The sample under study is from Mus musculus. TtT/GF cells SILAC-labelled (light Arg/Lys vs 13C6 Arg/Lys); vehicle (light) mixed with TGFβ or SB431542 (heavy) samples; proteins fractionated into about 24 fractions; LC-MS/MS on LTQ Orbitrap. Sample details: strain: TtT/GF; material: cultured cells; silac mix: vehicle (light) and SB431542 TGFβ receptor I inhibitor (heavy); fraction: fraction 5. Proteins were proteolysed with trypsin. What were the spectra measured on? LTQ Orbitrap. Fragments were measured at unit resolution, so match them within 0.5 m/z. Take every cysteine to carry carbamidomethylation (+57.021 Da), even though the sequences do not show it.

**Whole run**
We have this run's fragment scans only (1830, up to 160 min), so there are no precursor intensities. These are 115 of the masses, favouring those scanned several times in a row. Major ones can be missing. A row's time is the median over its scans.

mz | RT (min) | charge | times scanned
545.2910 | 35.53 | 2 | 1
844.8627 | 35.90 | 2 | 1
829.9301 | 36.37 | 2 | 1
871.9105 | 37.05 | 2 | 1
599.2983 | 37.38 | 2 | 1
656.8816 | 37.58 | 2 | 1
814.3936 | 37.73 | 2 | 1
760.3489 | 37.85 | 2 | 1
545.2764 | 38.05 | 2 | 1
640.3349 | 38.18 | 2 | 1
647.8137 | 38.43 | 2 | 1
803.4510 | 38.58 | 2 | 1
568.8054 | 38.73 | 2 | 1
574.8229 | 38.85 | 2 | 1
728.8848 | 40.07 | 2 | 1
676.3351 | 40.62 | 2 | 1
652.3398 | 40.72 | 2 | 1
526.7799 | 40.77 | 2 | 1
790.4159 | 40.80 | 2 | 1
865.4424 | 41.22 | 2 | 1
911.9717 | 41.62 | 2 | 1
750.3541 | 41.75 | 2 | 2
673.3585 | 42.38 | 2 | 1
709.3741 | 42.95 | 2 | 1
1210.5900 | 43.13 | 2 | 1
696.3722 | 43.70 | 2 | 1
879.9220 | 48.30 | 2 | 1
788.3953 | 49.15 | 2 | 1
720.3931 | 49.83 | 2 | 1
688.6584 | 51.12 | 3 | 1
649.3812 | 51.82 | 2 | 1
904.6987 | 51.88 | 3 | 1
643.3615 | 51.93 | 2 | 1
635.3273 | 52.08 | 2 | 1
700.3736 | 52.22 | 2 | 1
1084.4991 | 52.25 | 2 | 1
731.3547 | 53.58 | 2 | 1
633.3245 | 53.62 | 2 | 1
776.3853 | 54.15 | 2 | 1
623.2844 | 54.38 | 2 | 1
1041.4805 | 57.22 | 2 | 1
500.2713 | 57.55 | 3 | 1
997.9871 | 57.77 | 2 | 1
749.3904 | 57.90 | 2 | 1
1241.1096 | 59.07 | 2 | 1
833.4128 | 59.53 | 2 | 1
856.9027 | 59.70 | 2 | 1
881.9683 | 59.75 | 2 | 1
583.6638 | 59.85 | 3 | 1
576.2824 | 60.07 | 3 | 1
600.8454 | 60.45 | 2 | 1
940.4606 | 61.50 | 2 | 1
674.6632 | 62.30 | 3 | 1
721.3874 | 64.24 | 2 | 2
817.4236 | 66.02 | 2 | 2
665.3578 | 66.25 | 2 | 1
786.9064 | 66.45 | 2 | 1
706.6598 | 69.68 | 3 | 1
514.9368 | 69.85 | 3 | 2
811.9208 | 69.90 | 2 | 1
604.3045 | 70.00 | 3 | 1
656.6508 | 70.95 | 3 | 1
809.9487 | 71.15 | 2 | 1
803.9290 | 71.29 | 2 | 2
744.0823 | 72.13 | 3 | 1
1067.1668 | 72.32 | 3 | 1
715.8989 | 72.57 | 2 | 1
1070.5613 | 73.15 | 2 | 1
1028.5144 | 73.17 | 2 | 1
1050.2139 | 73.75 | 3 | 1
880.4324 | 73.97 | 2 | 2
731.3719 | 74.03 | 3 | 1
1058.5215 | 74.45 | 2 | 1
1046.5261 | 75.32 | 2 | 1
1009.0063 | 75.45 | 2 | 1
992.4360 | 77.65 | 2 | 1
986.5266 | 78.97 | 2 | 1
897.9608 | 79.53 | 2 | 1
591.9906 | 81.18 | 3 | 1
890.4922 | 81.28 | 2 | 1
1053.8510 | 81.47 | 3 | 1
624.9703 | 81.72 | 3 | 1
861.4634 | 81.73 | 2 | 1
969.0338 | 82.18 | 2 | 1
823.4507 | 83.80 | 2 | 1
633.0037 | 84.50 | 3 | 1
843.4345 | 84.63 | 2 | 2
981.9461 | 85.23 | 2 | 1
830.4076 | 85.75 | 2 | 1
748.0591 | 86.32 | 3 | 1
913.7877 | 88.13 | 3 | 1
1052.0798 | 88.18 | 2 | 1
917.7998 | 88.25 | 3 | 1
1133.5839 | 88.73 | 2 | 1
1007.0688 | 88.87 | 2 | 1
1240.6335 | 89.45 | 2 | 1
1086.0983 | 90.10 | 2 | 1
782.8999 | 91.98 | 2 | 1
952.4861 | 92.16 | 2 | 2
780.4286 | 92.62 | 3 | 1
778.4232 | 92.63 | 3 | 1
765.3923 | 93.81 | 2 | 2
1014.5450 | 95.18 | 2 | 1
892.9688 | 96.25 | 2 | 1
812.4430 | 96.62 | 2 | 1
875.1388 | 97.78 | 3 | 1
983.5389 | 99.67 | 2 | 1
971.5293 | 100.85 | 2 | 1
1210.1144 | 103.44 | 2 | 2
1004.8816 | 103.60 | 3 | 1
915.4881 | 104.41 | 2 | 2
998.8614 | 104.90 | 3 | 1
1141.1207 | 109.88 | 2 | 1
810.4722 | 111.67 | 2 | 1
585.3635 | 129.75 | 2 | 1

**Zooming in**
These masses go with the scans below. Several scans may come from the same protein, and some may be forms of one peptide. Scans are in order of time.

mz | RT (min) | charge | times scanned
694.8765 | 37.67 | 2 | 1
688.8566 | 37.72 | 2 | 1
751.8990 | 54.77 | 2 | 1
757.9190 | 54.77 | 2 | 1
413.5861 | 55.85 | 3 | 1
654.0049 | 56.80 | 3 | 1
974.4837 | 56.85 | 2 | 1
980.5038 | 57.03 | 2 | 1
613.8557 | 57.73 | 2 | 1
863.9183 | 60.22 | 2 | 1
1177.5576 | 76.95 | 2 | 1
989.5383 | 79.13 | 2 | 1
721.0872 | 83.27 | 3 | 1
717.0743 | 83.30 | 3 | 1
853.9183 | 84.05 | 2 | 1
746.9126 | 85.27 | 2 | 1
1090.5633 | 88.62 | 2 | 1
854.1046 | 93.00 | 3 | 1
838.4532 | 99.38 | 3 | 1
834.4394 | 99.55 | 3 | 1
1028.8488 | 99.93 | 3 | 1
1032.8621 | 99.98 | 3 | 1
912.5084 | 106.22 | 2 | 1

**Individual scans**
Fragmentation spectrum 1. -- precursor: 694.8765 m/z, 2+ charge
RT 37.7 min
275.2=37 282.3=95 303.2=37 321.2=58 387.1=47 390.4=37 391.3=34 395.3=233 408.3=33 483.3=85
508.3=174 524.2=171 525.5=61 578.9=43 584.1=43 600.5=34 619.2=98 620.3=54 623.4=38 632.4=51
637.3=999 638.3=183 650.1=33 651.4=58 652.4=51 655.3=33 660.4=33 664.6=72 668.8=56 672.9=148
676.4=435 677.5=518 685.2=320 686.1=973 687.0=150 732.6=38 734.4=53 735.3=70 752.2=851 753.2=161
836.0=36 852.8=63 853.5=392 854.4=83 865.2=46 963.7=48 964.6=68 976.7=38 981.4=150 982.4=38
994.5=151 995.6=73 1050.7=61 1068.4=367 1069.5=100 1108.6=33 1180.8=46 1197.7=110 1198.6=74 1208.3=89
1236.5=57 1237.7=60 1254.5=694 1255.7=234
Assignment: K(+6)GESQTDIEITR(+6) (confident)
Source protein: T-complex protein 1 subunit gamma (Cct3, P80318)
Fragment ions: 282.3 -> y2, 303.2 -> b3-H2O, 321.2 -> b3, 395.3 -> y3, 408.3 -> b4, 508.3 -> a5, 524.2 -> y4, 619.2 -> b6-H2O or y5-H2O, 637.3 -> y5 or b6, 686.1 -> precursor-H2O++, 752.2 -> y6 or b7, 853.5 -> y7, 854.4 -> y7 M+1, 865.2 -> b8, 981.4 -> y8, 982.4 -> y8 M+1, 994.5 -> b9, 995.6 -> b9 M+1, 1068.4 -> y9, 1069.5 -> y9 M+1, 1197.7 -> y10, 1198.6 -> y10 M+1, 1208.3 -> b11, 1236.5 -> y11-H2O, 1254.5 -> y11, 1255.7 -> y11 M+1

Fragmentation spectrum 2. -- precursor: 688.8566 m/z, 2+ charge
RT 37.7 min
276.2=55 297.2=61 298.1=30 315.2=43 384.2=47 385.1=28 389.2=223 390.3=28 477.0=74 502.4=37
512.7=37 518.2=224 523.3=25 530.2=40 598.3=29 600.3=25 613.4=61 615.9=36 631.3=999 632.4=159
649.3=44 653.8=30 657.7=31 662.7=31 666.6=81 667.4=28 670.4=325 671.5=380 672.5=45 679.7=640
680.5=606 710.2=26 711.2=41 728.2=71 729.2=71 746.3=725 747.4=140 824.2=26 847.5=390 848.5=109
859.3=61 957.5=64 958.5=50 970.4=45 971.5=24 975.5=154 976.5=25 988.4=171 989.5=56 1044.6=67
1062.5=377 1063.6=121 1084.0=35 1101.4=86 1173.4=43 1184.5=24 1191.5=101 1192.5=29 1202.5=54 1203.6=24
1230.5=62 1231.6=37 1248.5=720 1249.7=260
Assignment: KGESQTDIEITR (confident)
Source protein: T-complex protein 1 subunit gamma (Cct3, P80318)
Fragment ions: 276.2 -> y2, 297.2 -> b3-H2O, 315.2 -> b3, 384.2 -> b4-H2O, 389.2 -> y3, 390.3 -> y3 M+1, 518.2 -> y4, 530.2 -> b5, 631.3 -> y5, 632.4 -> y5 M+1, 679.7 -> precursor-H2O++, 728.2 -> b7-H2O, 746.3 -> y6, 747.4 -> y6 M+1, 847.5 -> y7, 848.5 -> y7 M+1, 859.3 -> b8, 957.5 -> y8-H2O, 970.4 -> b9-H2O, 975.5 -> y8, 976.5 -> y8 M+1, 988.4 -> b9, 989.5 -> b9 M+1, 1062.5 -> y9, 1063.6 -> y9 M+1, 1101.4 -> b10, 1173.4 -> y10-H2O, 1184.5 -> b11-H2O, 1191.5 -> y10, 1192.5 -> y10 M+1, 1202.5 -> b11, 1203.6 -> b11 M+1, 1230.5 -> y11-H2O, 1248.5 -> y11, 1249.7 -> y11 M+1

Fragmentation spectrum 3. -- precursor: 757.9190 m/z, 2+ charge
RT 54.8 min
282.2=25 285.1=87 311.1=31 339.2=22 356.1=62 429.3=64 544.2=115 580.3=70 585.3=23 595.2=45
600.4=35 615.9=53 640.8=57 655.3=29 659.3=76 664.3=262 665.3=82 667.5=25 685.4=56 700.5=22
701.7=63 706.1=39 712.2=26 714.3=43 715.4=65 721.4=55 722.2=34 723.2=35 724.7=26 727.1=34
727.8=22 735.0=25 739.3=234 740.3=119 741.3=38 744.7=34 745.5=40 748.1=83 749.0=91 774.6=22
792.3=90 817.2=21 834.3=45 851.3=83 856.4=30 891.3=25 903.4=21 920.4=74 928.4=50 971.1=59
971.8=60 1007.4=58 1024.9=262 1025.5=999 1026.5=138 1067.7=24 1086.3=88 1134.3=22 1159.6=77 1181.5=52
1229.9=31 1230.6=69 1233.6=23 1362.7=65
Assignment: ANVAK(+6)PGLVDDFEK(+6) (confident)
Source protein: ATP synthase peripheral stalk subunit d, mitochondrial (Atp5pd, Q9DCX2)
Fragment ions: 282.2 -> y2, 285.1 -> b3, 339.2 -> b4-NH3, 356.1 -> b4, 429.3 -> y3, 544.2 -> y4, 580.3 -> y10++, 615.9 -> y11++, 659.3 -> y5, 749.0 -> precursor-H2O++, 856.4 -> b9, 928.4 -> y8, 1007.4 -> y9-H2O, 1025.5 -> y9, 1026.5 -> y9 M+1, 1159.6 -> y10, 1230.6 -> y11, 1233.6 -> b12, 1362.7 -> b13

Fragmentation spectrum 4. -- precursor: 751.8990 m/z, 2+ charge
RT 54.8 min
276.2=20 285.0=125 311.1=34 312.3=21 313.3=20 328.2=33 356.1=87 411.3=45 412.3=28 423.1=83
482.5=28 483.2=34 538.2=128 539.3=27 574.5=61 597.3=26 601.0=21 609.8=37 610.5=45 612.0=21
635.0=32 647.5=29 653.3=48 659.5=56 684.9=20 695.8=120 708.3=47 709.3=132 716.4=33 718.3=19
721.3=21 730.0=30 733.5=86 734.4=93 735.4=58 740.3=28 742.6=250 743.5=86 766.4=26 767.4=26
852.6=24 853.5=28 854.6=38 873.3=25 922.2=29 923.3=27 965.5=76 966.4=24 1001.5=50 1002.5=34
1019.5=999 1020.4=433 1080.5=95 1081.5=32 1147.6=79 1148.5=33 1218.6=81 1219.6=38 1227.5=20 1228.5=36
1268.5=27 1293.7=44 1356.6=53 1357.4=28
Compared with scan 3, the neutral mass is about 12.04 Da lighter. Shared peaks include scan 3's b3 and b4. Moved by the same mass, divided by the ion's charge: scan 3's y10 to 1147.6, y11 to 1218.6, y11++ to 609.8.
Assignment: ANVAKPGLVDDFEK (confident)
Source protein: ATP synthase peripheral stalk subunit d, mitochondrial (Atp5pd, Q9DCX2)
Fragment ions: 276.2 -> y2, 285.0 -> b3, 328.2 -> a4, 356.1 -> b4, 423.1 -> y3, 538.2 -> y4, 539.3 -> y4 M+1, 609.8 -> y11++, 653.3 -> y5, 659.5 -> y12++, 716.4 -> y13++, 733.5 -> b8-H2O, 734.4 -> b8-NH3, 735.4 -> b8-NH3 M+1, 742.6 -> precursor-H2O++, 965.5 -> b10, 966.4 -> b10 M+1, 1001.5 -> y9-H2O, 1002.5 -> y9-H2O M+1, 1019.5 -> y9, 1020.4 -> y9 M+1, 1080.5 -> b11, 1081.5 -> b11 M+1, 1147.6 -> y10, 1148.5 -> y10 M+1, 1218.6 -> y11, 1219.6 -> y11 M+1, 1227.5 -> b12, 1356.6 -> b13

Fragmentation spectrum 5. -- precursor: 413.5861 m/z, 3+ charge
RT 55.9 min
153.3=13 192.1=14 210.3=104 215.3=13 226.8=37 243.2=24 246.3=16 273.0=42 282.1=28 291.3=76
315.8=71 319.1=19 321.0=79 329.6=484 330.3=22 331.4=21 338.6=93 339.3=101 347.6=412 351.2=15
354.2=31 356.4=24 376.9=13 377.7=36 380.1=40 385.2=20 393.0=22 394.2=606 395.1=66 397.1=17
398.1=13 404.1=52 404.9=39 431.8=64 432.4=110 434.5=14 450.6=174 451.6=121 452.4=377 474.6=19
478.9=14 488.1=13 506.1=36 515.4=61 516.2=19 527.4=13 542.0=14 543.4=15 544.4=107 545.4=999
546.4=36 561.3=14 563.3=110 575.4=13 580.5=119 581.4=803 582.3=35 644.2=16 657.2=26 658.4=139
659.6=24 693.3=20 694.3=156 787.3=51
Assignment: K(+6)EPALLELEGK(+6) (confident)
Source protein: Adenylyl cyclase-associated protein 1 (Cap1, P40124)
Fragment ions: 210.3 -> y2, 226.8 -> y4++, 291.3 -> y5++, 329.6 -> b6++, 339.3 -> y3, 347.6 -> y6++, 394.2 -> b7++, 432.4 -> b4, 450.6 -> b8++, 452.4 -> y4, 515.4 -> b9++, 545.4 -> b5, 546.4 -> b5 M+1, 563.3 -> y5-H2O, 581.4 -> y5, 582.3 -> y5 M+1, 658.4 -> b6, 659.6 -> b6 M+1, 694.3 -> y6

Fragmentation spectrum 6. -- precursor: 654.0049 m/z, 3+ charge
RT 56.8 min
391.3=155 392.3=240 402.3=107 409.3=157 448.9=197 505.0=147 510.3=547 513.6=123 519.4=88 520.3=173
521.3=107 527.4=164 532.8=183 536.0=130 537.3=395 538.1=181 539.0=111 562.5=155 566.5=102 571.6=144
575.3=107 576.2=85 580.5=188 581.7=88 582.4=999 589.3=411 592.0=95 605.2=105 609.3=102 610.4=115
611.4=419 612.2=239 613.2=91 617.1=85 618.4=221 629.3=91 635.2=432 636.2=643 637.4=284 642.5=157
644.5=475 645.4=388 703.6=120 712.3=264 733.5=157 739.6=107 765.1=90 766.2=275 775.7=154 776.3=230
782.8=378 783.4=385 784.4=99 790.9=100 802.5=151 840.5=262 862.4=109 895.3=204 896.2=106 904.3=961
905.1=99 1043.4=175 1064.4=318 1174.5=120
Assignment: SMIK(+6)PAVSDEIMDQQQK(+6) (confident)
Source protein: Advillin (Avil, O88398)
Fragment ions: 391.3 -> y3-H2O, 392.3 -> y6++ or y3-NH3, 409.3 -> y3, 448.9 -> y7++, 519.4 -> y4-H2O, 532.8 -> b10++, 537.3 -> y4, 538.1 -> y4 M+1, 580.5 -> b11-H2O++, 589.3 -> b11++, 712.3 -> b13++, 733.5 -> b7, 776.3 -> b14++, 783.4 -> y6, 784.4 -> y6 M+1, 840.5 -> b15++, 904.3 -> b16++, 1064.4 -> b10

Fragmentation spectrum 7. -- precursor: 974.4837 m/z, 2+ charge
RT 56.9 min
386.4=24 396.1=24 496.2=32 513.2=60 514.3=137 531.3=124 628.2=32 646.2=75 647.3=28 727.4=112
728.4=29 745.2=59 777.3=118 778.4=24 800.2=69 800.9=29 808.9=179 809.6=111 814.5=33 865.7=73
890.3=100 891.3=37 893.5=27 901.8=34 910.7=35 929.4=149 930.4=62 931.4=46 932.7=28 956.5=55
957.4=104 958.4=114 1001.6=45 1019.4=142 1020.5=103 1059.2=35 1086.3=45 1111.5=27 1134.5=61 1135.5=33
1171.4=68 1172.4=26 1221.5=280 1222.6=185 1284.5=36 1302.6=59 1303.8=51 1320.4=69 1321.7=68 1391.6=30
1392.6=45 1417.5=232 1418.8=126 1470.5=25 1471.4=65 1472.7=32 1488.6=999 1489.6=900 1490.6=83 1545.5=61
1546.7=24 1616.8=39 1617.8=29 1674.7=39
Assignment: SMIKPAVSDEIMDQQQK (confident)
Source protein: Advillin (Avil, O88398)
Fragment ions: 513.2 -> y4-H2O, 514.3 -> y4-NH3, 531.3 -> y4, 646.2 -> y5, 647.3 -> y5 M+1, 727.4 -> b7, 728.4 -> b7 M+1, 777.3 -> y6, 778.4 -> y6 M+1, 808.9 -> y14++, 814.5 -> b8, 890.3 -> y7, 891.3 -> y7 M+1, 929.4 -> b9, 930.4 -> b9 M+1, 1019.4 -> y8, 1020.5 -> y8 M+1, 1134.5 -> y9, 1135.5 -> y9 M+1, 1171.4 -> b11, 1172.4 -> b11 M+1, 1221.5 -> y10, 1222.6 -> y10 M+1, 1284.5 -> b12-H2O, 1320.4 -> y11, 1391.6 -> y12, 1417.5 -> b13, 1470.5 -> y13-H2O, 1488.6 -> y13, 1489.6 -> y13 M+1, 1545.5 -> b14, 1546.7 -> b14 M+1, 1616.8 -> y14, 1617.8 -> y14 M+1

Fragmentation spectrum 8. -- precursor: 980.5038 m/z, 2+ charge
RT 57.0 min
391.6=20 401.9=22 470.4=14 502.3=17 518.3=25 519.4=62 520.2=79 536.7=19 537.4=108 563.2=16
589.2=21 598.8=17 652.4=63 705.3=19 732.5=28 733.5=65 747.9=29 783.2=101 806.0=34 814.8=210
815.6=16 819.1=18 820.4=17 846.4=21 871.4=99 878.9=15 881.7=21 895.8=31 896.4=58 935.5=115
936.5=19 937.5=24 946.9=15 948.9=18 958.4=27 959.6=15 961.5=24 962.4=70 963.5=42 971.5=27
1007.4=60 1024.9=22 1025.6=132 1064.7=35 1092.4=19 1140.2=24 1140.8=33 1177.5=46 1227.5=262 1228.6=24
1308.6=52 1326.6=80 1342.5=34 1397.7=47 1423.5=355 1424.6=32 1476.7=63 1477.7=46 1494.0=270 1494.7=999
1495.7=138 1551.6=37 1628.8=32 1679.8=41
The same neutral mass as scan 6, at another charge and at about the same time. Recurring here: scan 6's b7, b10, y4 and y6.
Assignment: SMIK(+6)PAVSDEIMDQQQK(+6) (confident)
Source protein: Advillin (Avil, O88398)
Fragment ions: 519.4 -> y4-H2O, 520.2 -> y4-NH3, 537.4 -> y4, 652.4 -> y5, 733.5 -> b7, 747.9 -> y13++, 783.2 -> y6, 814.8 -> y14++, 871.4 -> y15++, 896.4 -> y7, 935.5 -> b9, 936.5 -> b9 M+1, 971.5 -> precursor-H2O++, 1007.4 -> y8-H2O, 1025.6 -> y8, 1064.7 -> b10, 1177.5 -> b11, 1227.5 -> y10, 1228.6 -> y10 M+1, 1326.6 -> y11, 1397.7 -> y12, 1423.5 -> b13, 1424.6 -> b13 M+1, 1476.7 -> y13-H2O, 1494.7 -> y13, 1495.7 -> y13 M+1, 1551.6 -> b14, 1628.8 -> y14, 1679.8 -> b15

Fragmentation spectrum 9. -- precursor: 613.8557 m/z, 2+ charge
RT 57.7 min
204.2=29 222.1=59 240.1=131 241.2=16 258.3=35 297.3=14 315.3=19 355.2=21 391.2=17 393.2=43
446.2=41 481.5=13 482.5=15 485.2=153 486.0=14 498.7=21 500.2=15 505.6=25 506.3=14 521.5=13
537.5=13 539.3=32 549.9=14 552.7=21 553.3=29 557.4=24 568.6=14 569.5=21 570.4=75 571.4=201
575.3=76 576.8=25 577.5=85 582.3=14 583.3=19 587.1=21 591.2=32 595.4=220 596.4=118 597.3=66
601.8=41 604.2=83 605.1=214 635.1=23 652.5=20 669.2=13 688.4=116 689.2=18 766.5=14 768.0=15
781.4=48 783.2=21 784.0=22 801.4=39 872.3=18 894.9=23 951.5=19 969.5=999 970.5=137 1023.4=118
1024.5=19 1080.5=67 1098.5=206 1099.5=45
Assignment: KEPALLELEGK (confident)
Source protein: Adenylyl cyclase-associated protein 1 (Cap1, P40124)
Fragment ions: 204.2 -> y2, 240.1 -> b2-H2O, 355.2 -> b3, 446.2 -> y4, 485.2 -> y9++, 539.3 -> b5, 575.3 -> y5, 605.1 -> precursor-H2O++, 688.4 -> y6, 689.2 -> y6 M+1, 781.4 -> b7, 801.4 -> y7, 969.5 -> y9, 970.5 -> y9 M+1, 1023.4 -> b9, 1024.5 -> b9 M+1, 1098.5 -> y10, 1099.5 -> y10 M+1

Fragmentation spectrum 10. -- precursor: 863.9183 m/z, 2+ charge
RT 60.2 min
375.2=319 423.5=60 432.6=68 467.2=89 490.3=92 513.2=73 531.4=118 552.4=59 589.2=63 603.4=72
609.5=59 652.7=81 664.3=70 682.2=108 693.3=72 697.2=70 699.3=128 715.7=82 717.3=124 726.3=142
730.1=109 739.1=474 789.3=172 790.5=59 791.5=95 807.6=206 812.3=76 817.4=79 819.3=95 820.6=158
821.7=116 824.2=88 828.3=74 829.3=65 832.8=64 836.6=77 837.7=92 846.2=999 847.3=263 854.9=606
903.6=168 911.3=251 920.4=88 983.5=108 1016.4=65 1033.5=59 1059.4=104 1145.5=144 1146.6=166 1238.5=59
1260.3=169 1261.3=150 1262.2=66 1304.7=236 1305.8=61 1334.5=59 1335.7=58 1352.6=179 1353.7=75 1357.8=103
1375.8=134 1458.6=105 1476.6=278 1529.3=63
Assignment: LHTDDELNWLDHGR(+6) (confident)
Source protein: Talin-1 (Tln1, P26039)
Fragment ions: 375.2 -> y3, 467.2 -> b4, 490.3 -> y4, 603.4 -> y5, 693.3 -> b6-H2O, 739.1 -> y12++, 789.3 -> y6, 790.5 -> y6 M+1, 807.6 -> y13++, 824.2 -> b7, 854.9 -> precursor-H2O++, 903.6 -> y7, 920.4 -> b8-H2O, 1016.4 -> y8, 1145.5 -> y9, 1260.3 -> y10, 1261.3 -> y10 M+1, 1334.5 -> b11-H2O, 1352.6 -> b11, 1353.7 -> b11 M+1, 1375.8 -> y11, 1458.6 -> y12-H2O, 1476.6 -> y12

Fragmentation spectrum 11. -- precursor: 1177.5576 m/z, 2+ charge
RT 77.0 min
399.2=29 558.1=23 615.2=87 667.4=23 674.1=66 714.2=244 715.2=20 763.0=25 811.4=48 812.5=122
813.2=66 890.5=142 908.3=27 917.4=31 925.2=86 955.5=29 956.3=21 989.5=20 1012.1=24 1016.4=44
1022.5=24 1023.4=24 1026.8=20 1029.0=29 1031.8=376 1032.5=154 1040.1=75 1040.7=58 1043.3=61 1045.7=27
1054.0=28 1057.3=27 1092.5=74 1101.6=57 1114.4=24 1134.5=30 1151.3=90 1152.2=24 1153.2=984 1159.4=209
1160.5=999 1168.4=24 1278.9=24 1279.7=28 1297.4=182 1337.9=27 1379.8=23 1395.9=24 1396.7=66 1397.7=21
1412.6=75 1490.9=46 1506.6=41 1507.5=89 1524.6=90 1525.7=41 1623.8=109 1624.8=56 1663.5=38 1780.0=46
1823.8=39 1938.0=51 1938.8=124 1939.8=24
Assignment: QYPWGVVQVENENHCDFVK(+6) (confident)
Source protein: Septin-11 (Septin11, Q8C1B7) (or a close relative)
Fragment ions: 399.2 -> y3, 558.1 -> b4-NH3, 615.2 -> b5-NH3, 674.1 -> y5, 714.2 -> b6-NH3, 715.2 -> b6-NH3 M+1, 763.0 -> y12++, 811.4 -> y6, 812.5 -> y13++, 813.2 -> b7-NH3, 890.5 -> y15++, 908.3 -> y7-NH3, 925.2 -> y7, 1031.8 -> y17++, 1057.3 -> b9, 1151.3 -> y9-NH3, 1152.2 -> y9-NH3 M+1, 1297.4 -> y10, 1412.6 -> b12-NH3, 1506.6 -> y12-H2O, 1507.5 -> y12-NH3, 1524.6 -> y12, 1525.7 -> y12 M+1, 1623.8 -> y13, 1624.8 -> y13 M+1, 1663.5 -> b14-NH3, 1823.8 -> b15-NH3, 1938.8 -> b16-NH3, 1939.8 -> b16-NH3 M+1

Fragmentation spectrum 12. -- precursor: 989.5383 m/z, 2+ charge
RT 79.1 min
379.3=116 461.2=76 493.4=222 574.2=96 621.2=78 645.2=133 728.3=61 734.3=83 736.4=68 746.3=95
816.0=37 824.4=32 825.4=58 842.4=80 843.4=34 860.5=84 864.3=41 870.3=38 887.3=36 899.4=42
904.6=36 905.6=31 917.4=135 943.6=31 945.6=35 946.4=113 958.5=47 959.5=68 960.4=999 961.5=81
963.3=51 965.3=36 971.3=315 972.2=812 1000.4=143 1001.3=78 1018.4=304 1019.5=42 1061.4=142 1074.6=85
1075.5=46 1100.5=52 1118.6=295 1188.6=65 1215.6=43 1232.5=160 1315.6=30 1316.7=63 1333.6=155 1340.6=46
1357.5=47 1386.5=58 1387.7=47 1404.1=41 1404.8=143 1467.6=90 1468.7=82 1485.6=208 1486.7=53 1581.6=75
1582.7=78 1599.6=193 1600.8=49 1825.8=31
Assignment: ALYLIATNGTPELQNPEK(+6) (confident)
Source protein: Serine/threonine-protein kinase PAK 1 (Pak1, O88643) (or a close relative)
Fragment ions: 379.3 -> y3, 461.2 -> b4, 493.4 -> y4, 574.2 -> b5, 621.2 -> y5, 645.2 -> b6, 728.3 -> b7-H2O, 734.3 -> y6, 746.3 -> b7, 816.0 -> y15++, 842.4 -> b8-H2O, 860.5 -> b8, 899.4 -> b9-H2O, 917.4 -> b9, 960.4 -> y8, 961.5 -> y8 M+1, 1000.4 -> b10-H2O, 1018.4 -> b10, 1019.5 -> b10 M+1, 1061.4 -> y9, 1100.5 -> y10-H2O, 1118.6 -> y10, 1215.6 -> y11-NH3, 1232.5 -> y11, 1315.6 -> y12-H2O, 1316.7 -> y12-NH3, 1333.6 -> y12, 1340.6 -> b13-NH3, 1357.5 -> b13, 1386.5 -> y13-H2O, 1404.8 -> y13, 1467.6 -> b14-H2O, 1485.6 -> b14, 1486.7 -> b14 M+1, 1581.6 -> b15-H2O, 1599.6 -> b15, 1600.8 -> b15 M+1, 1825.8 -> b17

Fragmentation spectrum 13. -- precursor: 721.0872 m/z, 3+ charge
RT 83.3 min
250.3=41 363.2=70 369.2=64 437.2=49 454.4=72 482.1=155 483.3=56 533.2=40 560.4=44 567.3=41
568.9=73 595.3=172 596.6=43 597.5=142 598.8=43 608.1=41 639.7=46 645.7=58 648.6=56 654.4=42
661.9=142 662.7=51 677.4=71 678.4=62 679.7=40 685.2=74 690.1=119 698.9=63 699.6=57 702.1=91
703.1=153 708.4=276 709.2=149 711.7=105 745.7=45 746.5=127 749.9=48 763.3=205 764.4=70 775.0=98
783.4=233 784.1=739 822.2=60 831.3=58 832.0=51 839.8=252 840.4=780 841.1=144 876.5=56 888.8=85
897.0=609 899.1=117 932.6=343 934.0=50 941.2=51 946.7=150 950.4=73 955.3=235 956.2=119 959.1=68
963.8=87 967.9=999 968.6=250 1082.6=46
Assignment: LLAALLEDEGGNGR(+6)PLLQAAK(+6) (confident)
Source protein: Talin-1 (Tln1, P26039)
Fragment ions: 369.2 -> b4, 482.1 -> b5, 568.9 -> y11++, 595.3 -> b6, 597.5 -> y12++, 661.9 -> y13++, 708.4 -> b14++, 746.5 -> y7, 775.0 -> y15-H2O++, 784.1 -> y15++, 840.4 -> y16++, 897.0 -> y17++, 932.6 -> y18++, 934.0 -> b18++, 967.9 -> y19++, 1082.6 -> b11

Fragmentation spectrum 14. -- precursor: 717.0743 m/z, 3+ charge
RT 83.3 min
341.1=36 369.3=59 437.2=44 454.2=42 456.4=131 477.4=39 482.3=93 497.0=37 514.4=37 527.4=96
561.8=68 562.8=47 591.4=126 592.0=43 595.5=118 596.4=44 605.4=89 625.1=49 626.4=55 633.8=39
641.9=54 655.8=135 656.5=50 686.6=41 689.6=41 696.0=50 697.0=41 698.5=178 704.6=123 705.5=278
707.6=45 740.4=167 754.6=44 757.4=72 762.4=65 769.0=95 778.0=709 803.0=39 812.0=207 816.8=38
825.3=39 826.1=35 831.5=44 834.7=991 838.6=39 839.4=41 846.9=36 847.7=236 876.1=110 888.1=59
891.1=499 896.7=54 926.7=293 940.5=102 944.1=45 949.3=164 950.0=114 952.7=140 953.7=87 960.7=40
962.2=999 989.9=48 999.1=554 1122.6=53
Relative to scan 13, this peptide measures about 12.04 Da lighter. The peaks in common include scan 13's b4, b5 and b6. Shifted by that mass, divided by the ion's charge: that scan's y12++ to 591.4, y13++ to 655.8, y15++ to 778.0, y16++ to 834.7, y17++ to 891.1.
Assignment: LLAALLEDEGGNGRPLLQAAK (confident)
Source protein: Talin-1 (Tln1, P26039)
Fragment ions: 369.3 -> b4, 482.3 -> b5, 591.4 -> y12++, 595.5 -> b6, 596.4 -> b6 M+1, 655.8 -> y13++, 705.5 -> b14++, 740.4 -> y7, 769.0 -> y15-H2O++, 778.0 -> y15++, 834.7 -> y16++, 839.4 -> b8, 891.1 -> y17++, 896.7 -> y8, 926.7 -> y18++, 940.5 -> a9, 962.2 -> y19++

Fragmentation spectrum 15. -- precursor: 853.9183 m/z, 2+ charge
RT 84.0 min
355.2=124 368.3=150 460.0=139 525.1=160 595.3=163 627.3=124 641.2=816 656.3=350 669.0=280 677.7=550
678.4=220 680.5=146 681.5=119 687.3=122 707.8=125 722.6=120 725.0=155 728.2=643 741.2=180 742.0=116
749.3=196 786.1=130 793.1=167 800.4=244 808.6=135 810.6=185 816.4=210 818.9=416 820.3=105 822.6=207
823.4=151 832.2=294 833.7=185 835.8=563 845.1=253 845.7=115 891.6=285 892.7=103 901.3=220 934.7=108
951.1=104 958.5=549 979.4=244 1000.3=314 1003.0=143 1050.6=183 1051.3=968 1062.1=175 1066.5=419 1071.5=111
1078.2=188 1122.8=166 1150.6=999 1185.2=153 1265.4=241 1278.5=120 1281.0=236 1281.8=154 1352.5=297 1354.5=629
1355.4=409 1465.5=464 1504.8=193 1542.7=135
Assignment: IQLAMVCYSPDFEK(+6) (confident)
Source protein: Glutathione S-transferase Mu 2 (Gstm2, P15626)
Fragment ions: 355.2 -> b3, 641.2 -> y5, 656.3 -> b6, 728.2 -> y6, 816.4 -> b7, 845.1 -> precursor-H2O++, 979.4 -> b8, 1051.3 -> y8, 1066.5 -> b9, 1150.6 -> y9, 1278.5 -> b11, 1352.5 -> y11, 1465.5 -> y12

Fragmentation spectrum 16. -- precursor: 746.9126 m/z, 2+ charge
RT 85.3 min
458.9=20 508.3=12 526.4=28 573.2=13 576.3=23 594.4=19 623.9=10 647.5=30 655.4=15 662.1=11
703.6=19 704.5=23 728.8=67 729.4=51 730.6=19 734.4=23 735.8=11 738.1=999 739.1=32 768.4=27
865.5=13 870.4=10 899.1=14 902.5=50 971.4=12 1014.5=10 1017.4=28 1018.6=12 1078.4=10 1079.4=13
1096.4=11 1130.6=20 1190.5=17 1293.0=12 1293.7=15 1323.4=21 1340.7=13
Assignment: QAYIDK(+6)LEELMK(+6) (confident)
Source protein: Heat shock protein 105 kDa (Hsph1, Q61699)
Fragment ions: 526.4 -> y4, 647.5 -> y10++, 655.4 -> y5, 738.1 -> precursor-H2O++, 768.4 -> y6, 902.5 -> y7, 1017.4 -> y8, 1018.6 -> y8 M+1

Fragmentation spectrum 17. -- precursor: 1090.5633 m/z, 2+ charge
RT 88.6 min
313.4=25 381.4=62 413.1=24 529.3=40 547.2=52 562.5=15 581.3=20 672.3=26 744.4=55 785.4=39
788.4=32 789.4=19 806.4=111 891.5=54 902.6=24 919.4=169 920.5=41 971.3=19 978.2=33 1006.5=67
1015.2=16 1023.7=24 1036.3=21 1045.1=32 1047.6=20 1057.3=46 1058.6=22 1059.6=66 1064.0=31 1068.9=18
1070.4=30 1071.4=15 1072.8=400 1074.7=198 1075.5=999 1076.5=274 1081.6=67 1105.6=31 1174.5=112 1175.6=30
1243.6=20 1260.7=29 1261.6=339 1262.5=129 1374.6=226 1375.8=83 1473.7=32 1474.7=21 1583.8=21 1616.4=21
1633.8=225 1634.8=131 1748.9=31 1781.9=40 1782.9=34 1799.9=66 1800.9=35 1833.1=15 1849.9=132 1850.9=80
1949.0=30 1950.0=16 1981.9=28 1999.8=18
Assignment: K(+6)PVTDCVISVPSFFTDAER(+6) (confident)
Source protein: Heat shock protein 105 kDa (Hsph1, Q61699)
Fragment ions: 381.4 -> y3, 529.3 -> b5-H2O, 547.2 -> b5, 744.4 -> y6, 788.4 -> b7-H2O, 806.4 -> b7, 902.6 -> b8-NH3, 919.4 -> b8, 920.5 -> b8 M+1, 1006.5 -> b9, 1023.7 -> y18++, 1058.6 -> y9-NH3, 1075.5 -> y9, 1076.5 -> y9 M+1, 1081.6 -> precursor-H2O++, 1105.6 -> b10, 1174.5 -> y10, 1175.6 -> y10 M+1, 1243.6 -> y11-H2O, 1261.6 -> y11, 1262.5 -> y11 M+1, 1374.6 -> y12, 1375.8 -> y12 M+1, 1473.7 -> y13, 1474.7 -> y13 M+1, 1583.8 -> b14, 1633.8 -> y14, 1634.8 -> y14 M+1, 1748.9 -> y15, 1781.9 -> b16-H2O, 1799.9 -> b16, 1800.9 -> b16 M+1, 1849.9 -> y16, 1850.9 -> y16 M+1, 1949.0 -> y17, 1950.0 -> y17 M+1, 1981.9 -> b18-H2O

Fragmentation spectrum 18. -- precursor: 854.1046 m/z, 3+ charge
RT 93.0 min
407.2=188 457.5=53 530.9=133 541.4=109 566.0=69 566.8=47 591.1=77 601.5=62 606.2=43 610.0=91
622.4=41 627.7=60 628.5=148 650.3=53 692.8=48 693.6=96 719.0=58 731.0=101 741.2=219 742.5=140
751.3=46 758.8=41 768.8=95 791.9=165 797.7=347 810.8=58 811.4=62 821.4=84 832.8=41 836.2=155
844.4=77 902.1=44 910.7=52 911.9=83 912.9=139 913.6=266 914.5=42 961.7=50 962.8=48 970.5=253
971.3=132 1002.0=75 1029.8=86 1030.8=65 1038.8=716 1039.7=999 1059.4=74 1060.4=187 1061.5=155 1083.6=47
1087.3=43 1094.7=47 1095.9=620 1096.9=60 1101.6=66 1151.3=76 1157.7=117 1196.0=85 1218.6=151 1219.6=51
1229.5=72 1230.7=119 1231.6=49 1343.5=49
Assignment: VASILHDDCAFLSAFGDLSK(+6)PER(+6) (confident)
Source protein: Endoplasmic reticulum resident protein 44 (Erp44, Q9D1Q6)
Fragment ions: 407.2 -> y3, 457.5 -> y8++, 530.9 -> y9++, 541.4 -> y4, 610.0 -> y11++, 628.5 -> y5, 731.0 -> y19+++ or y13-H2O++, 741.2 -> y6, 797.7 -> y21+++, 821.4 -> y22+++, 910.7 -> b17++, 912.9 -> y16++, 913.6 -> y8, 914.5 -> y8 M+1, 970.5 -> y17++, 1038.8 -> y18++, 1060.4 -> y9, 1061.5 -> y9 M+1, 1095.9 -> y19++, 1196.0 -> y21++, 1218.6 -> y11, 1219.6 -> y11 M+1, 1229.5 -> b11

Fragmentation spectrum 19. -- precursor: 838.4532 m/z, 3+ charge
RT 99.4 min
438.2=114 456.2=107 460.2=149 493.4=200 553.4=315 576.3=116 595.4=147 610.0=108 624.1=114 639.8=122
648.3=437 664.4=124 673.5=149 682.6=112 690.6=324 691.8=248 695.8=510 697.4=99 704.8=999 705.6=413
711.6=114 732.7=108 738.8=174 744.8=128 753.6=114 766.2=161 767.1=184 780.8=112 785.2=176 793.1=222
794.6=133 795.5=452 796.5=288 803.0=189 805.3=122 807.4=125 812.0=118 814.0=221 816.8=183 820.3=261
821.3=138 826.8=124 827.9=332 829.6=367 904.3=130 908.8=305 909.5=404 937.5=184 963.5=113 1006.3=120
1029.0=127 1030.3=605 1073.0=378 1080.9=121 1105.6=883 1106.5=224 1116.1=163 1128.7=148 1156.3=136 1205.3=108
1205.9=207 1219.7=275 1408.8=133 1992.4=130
Assignment: AMESHK(+6)DEFTIIPVLVGALSESK(+6) (confident)
Source protein: Protein MEMO1 (Memo1, Q91VH6)
Fragment ions: 438.2 -> y4-H2O, 456.2 -> y4, 553.4 -> y11++, 610.0 -> y12++, 648.3 -> b11++, 690.6 -> b6, 695.8 -> b12-H2O++, 697.4 -> y7, 704.8 -> b12++, 753.6 -> b13++, 803.0 -> b14++, 805.3 -> b7, 908.8 -> b16++, 909.5 -> y9, 937.5 -> b17++, 1073.0 -> b20++, 1105.6 -> y11, 1106.5 -> y11 M+1, 1128.7 -> b21-H2O++, 1156.3 -> y21++, 1408.8 -> b12

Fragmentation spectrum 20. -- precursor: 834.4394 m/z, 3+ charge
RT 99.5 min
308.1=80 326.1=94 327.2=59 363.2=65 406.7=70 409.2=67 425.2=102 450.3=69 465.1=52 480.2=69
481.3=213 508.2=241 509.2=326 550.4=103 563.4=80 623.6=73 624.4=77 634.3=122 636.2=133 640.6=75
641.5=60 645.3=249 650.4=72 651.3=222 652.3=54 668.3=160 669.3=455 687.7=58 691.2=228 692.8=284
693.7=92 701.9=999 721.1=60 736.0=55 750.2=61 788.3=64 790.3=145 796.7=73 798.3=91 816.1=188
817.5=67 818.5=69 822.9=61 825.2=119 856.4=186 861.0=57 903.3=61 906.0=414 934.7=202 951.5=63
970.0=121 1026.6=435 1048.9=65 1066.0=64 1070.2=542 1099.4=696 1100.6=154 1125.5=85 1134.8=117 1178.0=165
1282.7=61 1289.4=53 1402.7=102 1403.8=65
Assignment: AMESHKDEFTIIPVLVGALSESK (confident)
Source protein: Protein MEMO1 (Memo1, Q91VH6)
Fragment ions: 363.2 -> y3, 450.3 -> y4, 550.4 -> y11++, 563.4 -> y5, 634.3 -> y6, 636.2 -> b11-H2O++, 645.3 -> b11++, 691.2 -> y7, 692.8 -> b12-H2O++, 701.9 -> b12++, 750.2 -> b13++, 790.3 -> y8, 856.4 -> b15++, 903.3 -> y9, 906.0 -> b16++, 934.7 -> b17++, 970.0 -> b18++, 1026.6 -> b19++, 1070.2 -> b20++, 1099.4 -> y11, 1100.6 -> y11 M+1, 1125.5 -> b21-H2O++, 1134.8 -> b21++, 1178.0 -> b22++, 1289.4 -> b11, 1402.7 -> b12, 1403.8 -> b12 M+1

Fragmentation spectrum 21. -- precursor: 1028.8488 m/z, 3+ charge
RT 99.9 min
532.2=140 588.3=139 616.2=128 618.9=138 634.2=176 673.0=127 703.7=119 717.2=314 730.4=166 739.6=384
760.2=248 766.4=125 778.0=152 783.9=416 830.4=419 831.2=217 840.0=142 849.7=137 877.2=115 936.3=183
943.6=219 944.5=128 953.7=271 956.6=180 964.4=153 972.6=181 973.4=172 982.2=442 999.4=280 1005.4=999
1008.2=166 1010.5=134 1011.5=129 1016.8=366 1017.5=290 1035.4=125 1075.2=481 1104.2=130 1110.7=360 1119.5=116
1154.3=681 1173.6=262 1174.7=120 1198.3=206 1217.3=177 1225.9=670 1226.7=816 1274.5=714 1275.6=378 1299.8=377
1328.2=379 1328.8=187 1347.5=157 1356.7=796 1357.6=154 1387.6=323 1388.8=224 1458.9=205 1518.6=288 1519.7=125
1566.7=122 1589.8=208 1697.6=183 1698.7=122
Assignment: APGFGGFGSSAVSGGSTAAMITETIIETDKPK (confident)
Source protein: Coatomer subunit delta (Arcn1, Q5XJY5)
Fragment ions: 588.3 -> y5, 618.9 -> b15++, 634.2 -> b7, 717.2 -> y6, 760.2 -> b9-H2O, 783.9 -> b19++, 830.4 -> y7, 936.3 -> b11, 953.7 -> y18++ or y29+++, 956.6 -> b22++, 982.2 -> y19++, 1005.4 -> y31+++, 1035.4 -> b12, 1075.2 -> y21++, 1110.7 -> y22++, 1154.3 -> y23++, 1173.6 -> y10, 1174.7 -> y10 M+1, 1225.9 -> y25++, 1274.5 -> y11, 1275.6 -> y11 M+1, 1299.8 -> y26++ or b28++, 1328.2 -> y27++, 1356.7 -> y28++, 1387.6 -> y12, 1388.8 -> y12 M+1, 1458.9 -> y30++, 1518.6 -> y13, 1519.7 -> y13 M+1, 1566.7 -> b19, 1589.8 -> y14, 1697.6 -> b20, 1698.7 -> b20 M+1

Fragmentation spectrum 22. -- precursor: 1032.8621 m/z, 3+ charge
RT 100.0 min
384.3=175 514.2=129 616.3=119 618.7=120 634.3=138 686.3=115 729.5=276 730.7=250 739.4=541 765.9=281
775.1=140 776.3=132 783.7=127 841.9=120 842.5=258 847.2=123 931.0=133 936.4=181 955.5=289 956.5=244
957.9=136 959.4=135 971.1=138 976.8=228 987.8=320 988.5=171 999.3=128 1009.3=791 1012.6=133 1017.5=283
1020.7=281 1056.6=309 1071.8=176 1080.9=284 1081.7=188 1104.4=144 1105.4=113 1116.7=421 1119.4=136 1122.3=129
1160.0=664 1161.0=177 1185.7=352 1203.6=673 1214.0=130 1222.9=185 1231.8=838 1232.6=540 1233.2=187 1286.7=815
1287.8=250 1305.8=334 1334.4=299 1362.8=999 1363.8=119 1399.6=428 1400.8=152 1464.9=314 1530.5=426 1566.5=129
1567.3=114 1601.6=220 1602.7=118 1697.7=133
Relative to scan 21, this peptide measures about 12.04 Da heavier. The peaks in common include scan 21's b7, b11, b19, b19++ and b20. Moved by the same mass: scan 21's y6 to 729.5, y7 to 842.5, y10 to 1185.7, y11 to 1286.7, y12 to 1399.6.
Assignment: APGFGGFGSSAVSGGSTAAMITETIIETDK(+6)PK(+6) (confident)
Source protein: Coatomer subunit delta (Arcn1, Q5XJY5)
Fragment ions: 384.3 -> y3, 616.3 -> b7-H2O, 634.3 -> b7, 729.5 -> y6, 739.4 -> b18-H2O++, 765.9 -> y13++, 775.1 -> b19-H2O++, 783.7 -> b19++, 842.5 -> y7, 847.2 -> b10-H2O, 931.0 -> y17++, 936.4 -> b11, 955.5 -> y8, 957.9 -> y29+++, 959.4 -> y18++, 987.8 -> y19++, 1009.3 -> y31+++, 1017.5 -> b12-H2O, 1056.6 -> y9, 1080.9 -> y21++, 1104.4 -> b13-H2O, 1105.4 -> b13-H2O M+1, 1116.7 -> y22++, 1122.3 -> b13, 1160.0 -> y23++, 1185.7 -> y10, 1203.6 -> y24++, 1231.8 -> y25++, 1286.7 -> y11, 1287.8 -> y11 M+1, 1305.8 -> y26++, 1334.4 -> y27++, 1362.8 -> y28++, 1399.6 -> y12, 1400.8 -> y12 M+1, 1464.9 -> y30++, 1530.5 -> y13, 1566.5 -> b19, 1601.6 -> y14, 1602.7 -> y14 M+1, 1697.7 -> b20

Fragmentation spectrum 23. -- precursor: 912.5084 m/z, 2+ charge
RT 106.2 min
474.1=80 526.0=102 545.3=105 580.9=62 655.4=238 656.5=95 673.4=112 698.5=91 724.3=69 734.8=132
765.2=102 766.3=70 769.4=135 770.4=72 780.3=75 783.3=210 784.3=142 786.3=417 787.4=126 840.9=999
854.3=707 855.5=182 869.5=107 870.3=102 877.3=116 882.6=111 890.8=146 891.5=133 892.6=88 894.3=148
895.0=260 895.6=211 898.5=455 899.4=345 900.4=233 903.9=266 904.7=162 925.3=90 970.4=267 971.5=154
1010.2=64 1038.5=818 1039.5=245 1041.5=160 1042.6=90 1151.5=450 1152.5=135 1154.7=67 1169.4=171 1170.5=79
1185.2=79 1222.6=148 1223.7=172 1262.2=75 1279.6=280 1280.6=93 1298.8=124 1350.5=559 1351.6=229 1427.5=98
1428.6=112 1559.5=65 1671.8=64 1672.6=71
Assignment: FVGGIAQIIAAQEEMLK(+6) (confident)
Source protein: a variant or close relative of Talin-1 (Tln1, P26039)
Fragment ions: 474.1 -> b5, 545.3 -> b6, 673.4 -> b7, 783.3 -> y6, 786.3 -> b8, 787.4 -> b8 M+1, 854.3 -> y7, 855.5 -> y7 M+1, 925.3 -> y8, 970.4 -> b10, 971.5 -> b10 M+1, 1038.5 -> y9, 1039.5 -> y9 M+1, 1041.5 -> b11, 1042.6 -> b11 M+1, 1151.5 -> y10, 1152.5 -> y10 M+1, 1169.4 -> b12, 1170.5 -> b12 M+1, 1279.6 -> y11, 1280.6 -> y11 M+1, 1350.5 -> y12, 1351.6 -> y12 M+1, 1671.8 -> b16, 1672.6 -> b16 M+1

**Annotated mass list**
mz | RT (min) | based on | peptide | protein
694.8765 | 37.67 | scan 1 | K(+6)GESQTDIEITR(+6) | Cct3
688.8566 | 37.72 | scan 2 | KGESQTDIEITR | Cct3
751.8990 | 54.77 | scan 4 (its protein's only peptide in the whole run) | ANVAKPGLVDDFEK | Atp5pd (rests on one peptide)
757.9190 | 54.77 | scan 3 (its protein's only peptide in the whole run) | ANVAK(+6)PGLVDDFEK(+6) | Atp5pd (rests on one peptide)
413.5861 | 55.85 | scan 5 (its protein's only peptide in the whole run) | K(+6)EPALLELEGK(+6) | Cap1 (rests on one peptide)
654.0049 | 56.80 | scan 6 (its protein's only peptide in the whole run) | SMIK(+6)PAVSDEIMDQQQK(+6) | Avil (rests on one peptide)
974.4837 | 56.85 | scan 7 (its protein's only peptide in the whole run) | SMIKPAVSDEIMDQQQK | Avil (rests on one peptide)
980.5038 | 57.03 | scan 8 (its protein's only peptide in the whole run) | SMIK(+6)PAVSDEIMDQQQK(+6) | Avil (rests on one peptide)
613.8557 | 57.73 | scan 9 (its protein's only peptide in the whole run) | KEPALLELEGK | Cap1 (rests on one peptide)
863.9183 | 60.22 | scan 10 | LHTDDELNWLDHGR(+6) | Tln1
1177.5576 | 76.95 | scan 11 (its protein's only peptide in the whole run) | QYPWGVVQVENENHCDFVK(+6) | Septin11 (or a close relative) (rests on one peptide)
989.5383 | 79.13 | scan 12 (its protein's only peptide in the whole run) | ALYLIATNGTPELQNPEK(+6) | Pak1 (or a close relative) (rests on one peptide)
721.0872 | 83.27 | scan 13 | LLAALLEDEGGNGR(+6)PLLQAAK(+6) | Tln1
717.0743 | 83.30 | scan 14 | LLAALLEDEGGNGRPLLQAAK | Tln1
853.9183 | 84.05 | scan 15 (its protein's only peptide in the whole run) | IQLAMVCYSPDFEK(+6) | Gstm2 (rests on one peptide)
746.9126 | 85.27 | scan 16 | QAYIDK(+6)LEELMK(+6) | Hsph1
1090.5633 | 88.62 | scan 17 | K(+6)PVTDCVISVPSFFTDAER(+6) | Hsph1
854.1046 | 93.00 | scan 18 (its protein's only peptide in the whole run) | VASILHDDCAFLSAFGDLSK(+6)PER(+6) | Erp44 (rests on one peptide)
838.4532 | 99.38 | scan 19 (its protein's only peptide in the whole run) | AMESHK(+6)DEFTIIPVLVGALSESK(+6) | Memo1 (rests on one peptide)
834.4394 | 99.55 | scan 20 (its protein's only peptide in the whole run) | AMESHKDEFTIIPVLVGALSESK | Memo1 (rests on one peptide)
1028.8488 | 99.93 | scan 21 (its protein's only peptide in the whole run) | APGFGGFGSSAVSGGSTAAMITETIIETDKPK | Arcn1 (rests on one peptide)
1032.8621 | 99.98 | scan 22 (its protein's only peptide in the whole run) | APGFGGFGSSAVSGGSTAAMITETIIETDK(+6)PK(+6) | Arcn1 (rests on one peptide)
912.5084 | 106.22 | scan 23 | FVGGIAQIIAAQEEMLK(+6) | a variant or close relative of Tln1

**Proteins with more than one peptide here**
- Scans 10, 13, 14 and 23: 3 peptides of Talin-1 (Tln1, P26039) or of its close relatives.
- Scans 16 and 17: 2 peptides of Heat shock protein 105 kDa (Hsph1, Q61699). These scans cover residues 135-153 and 687-698 of its 858 residues.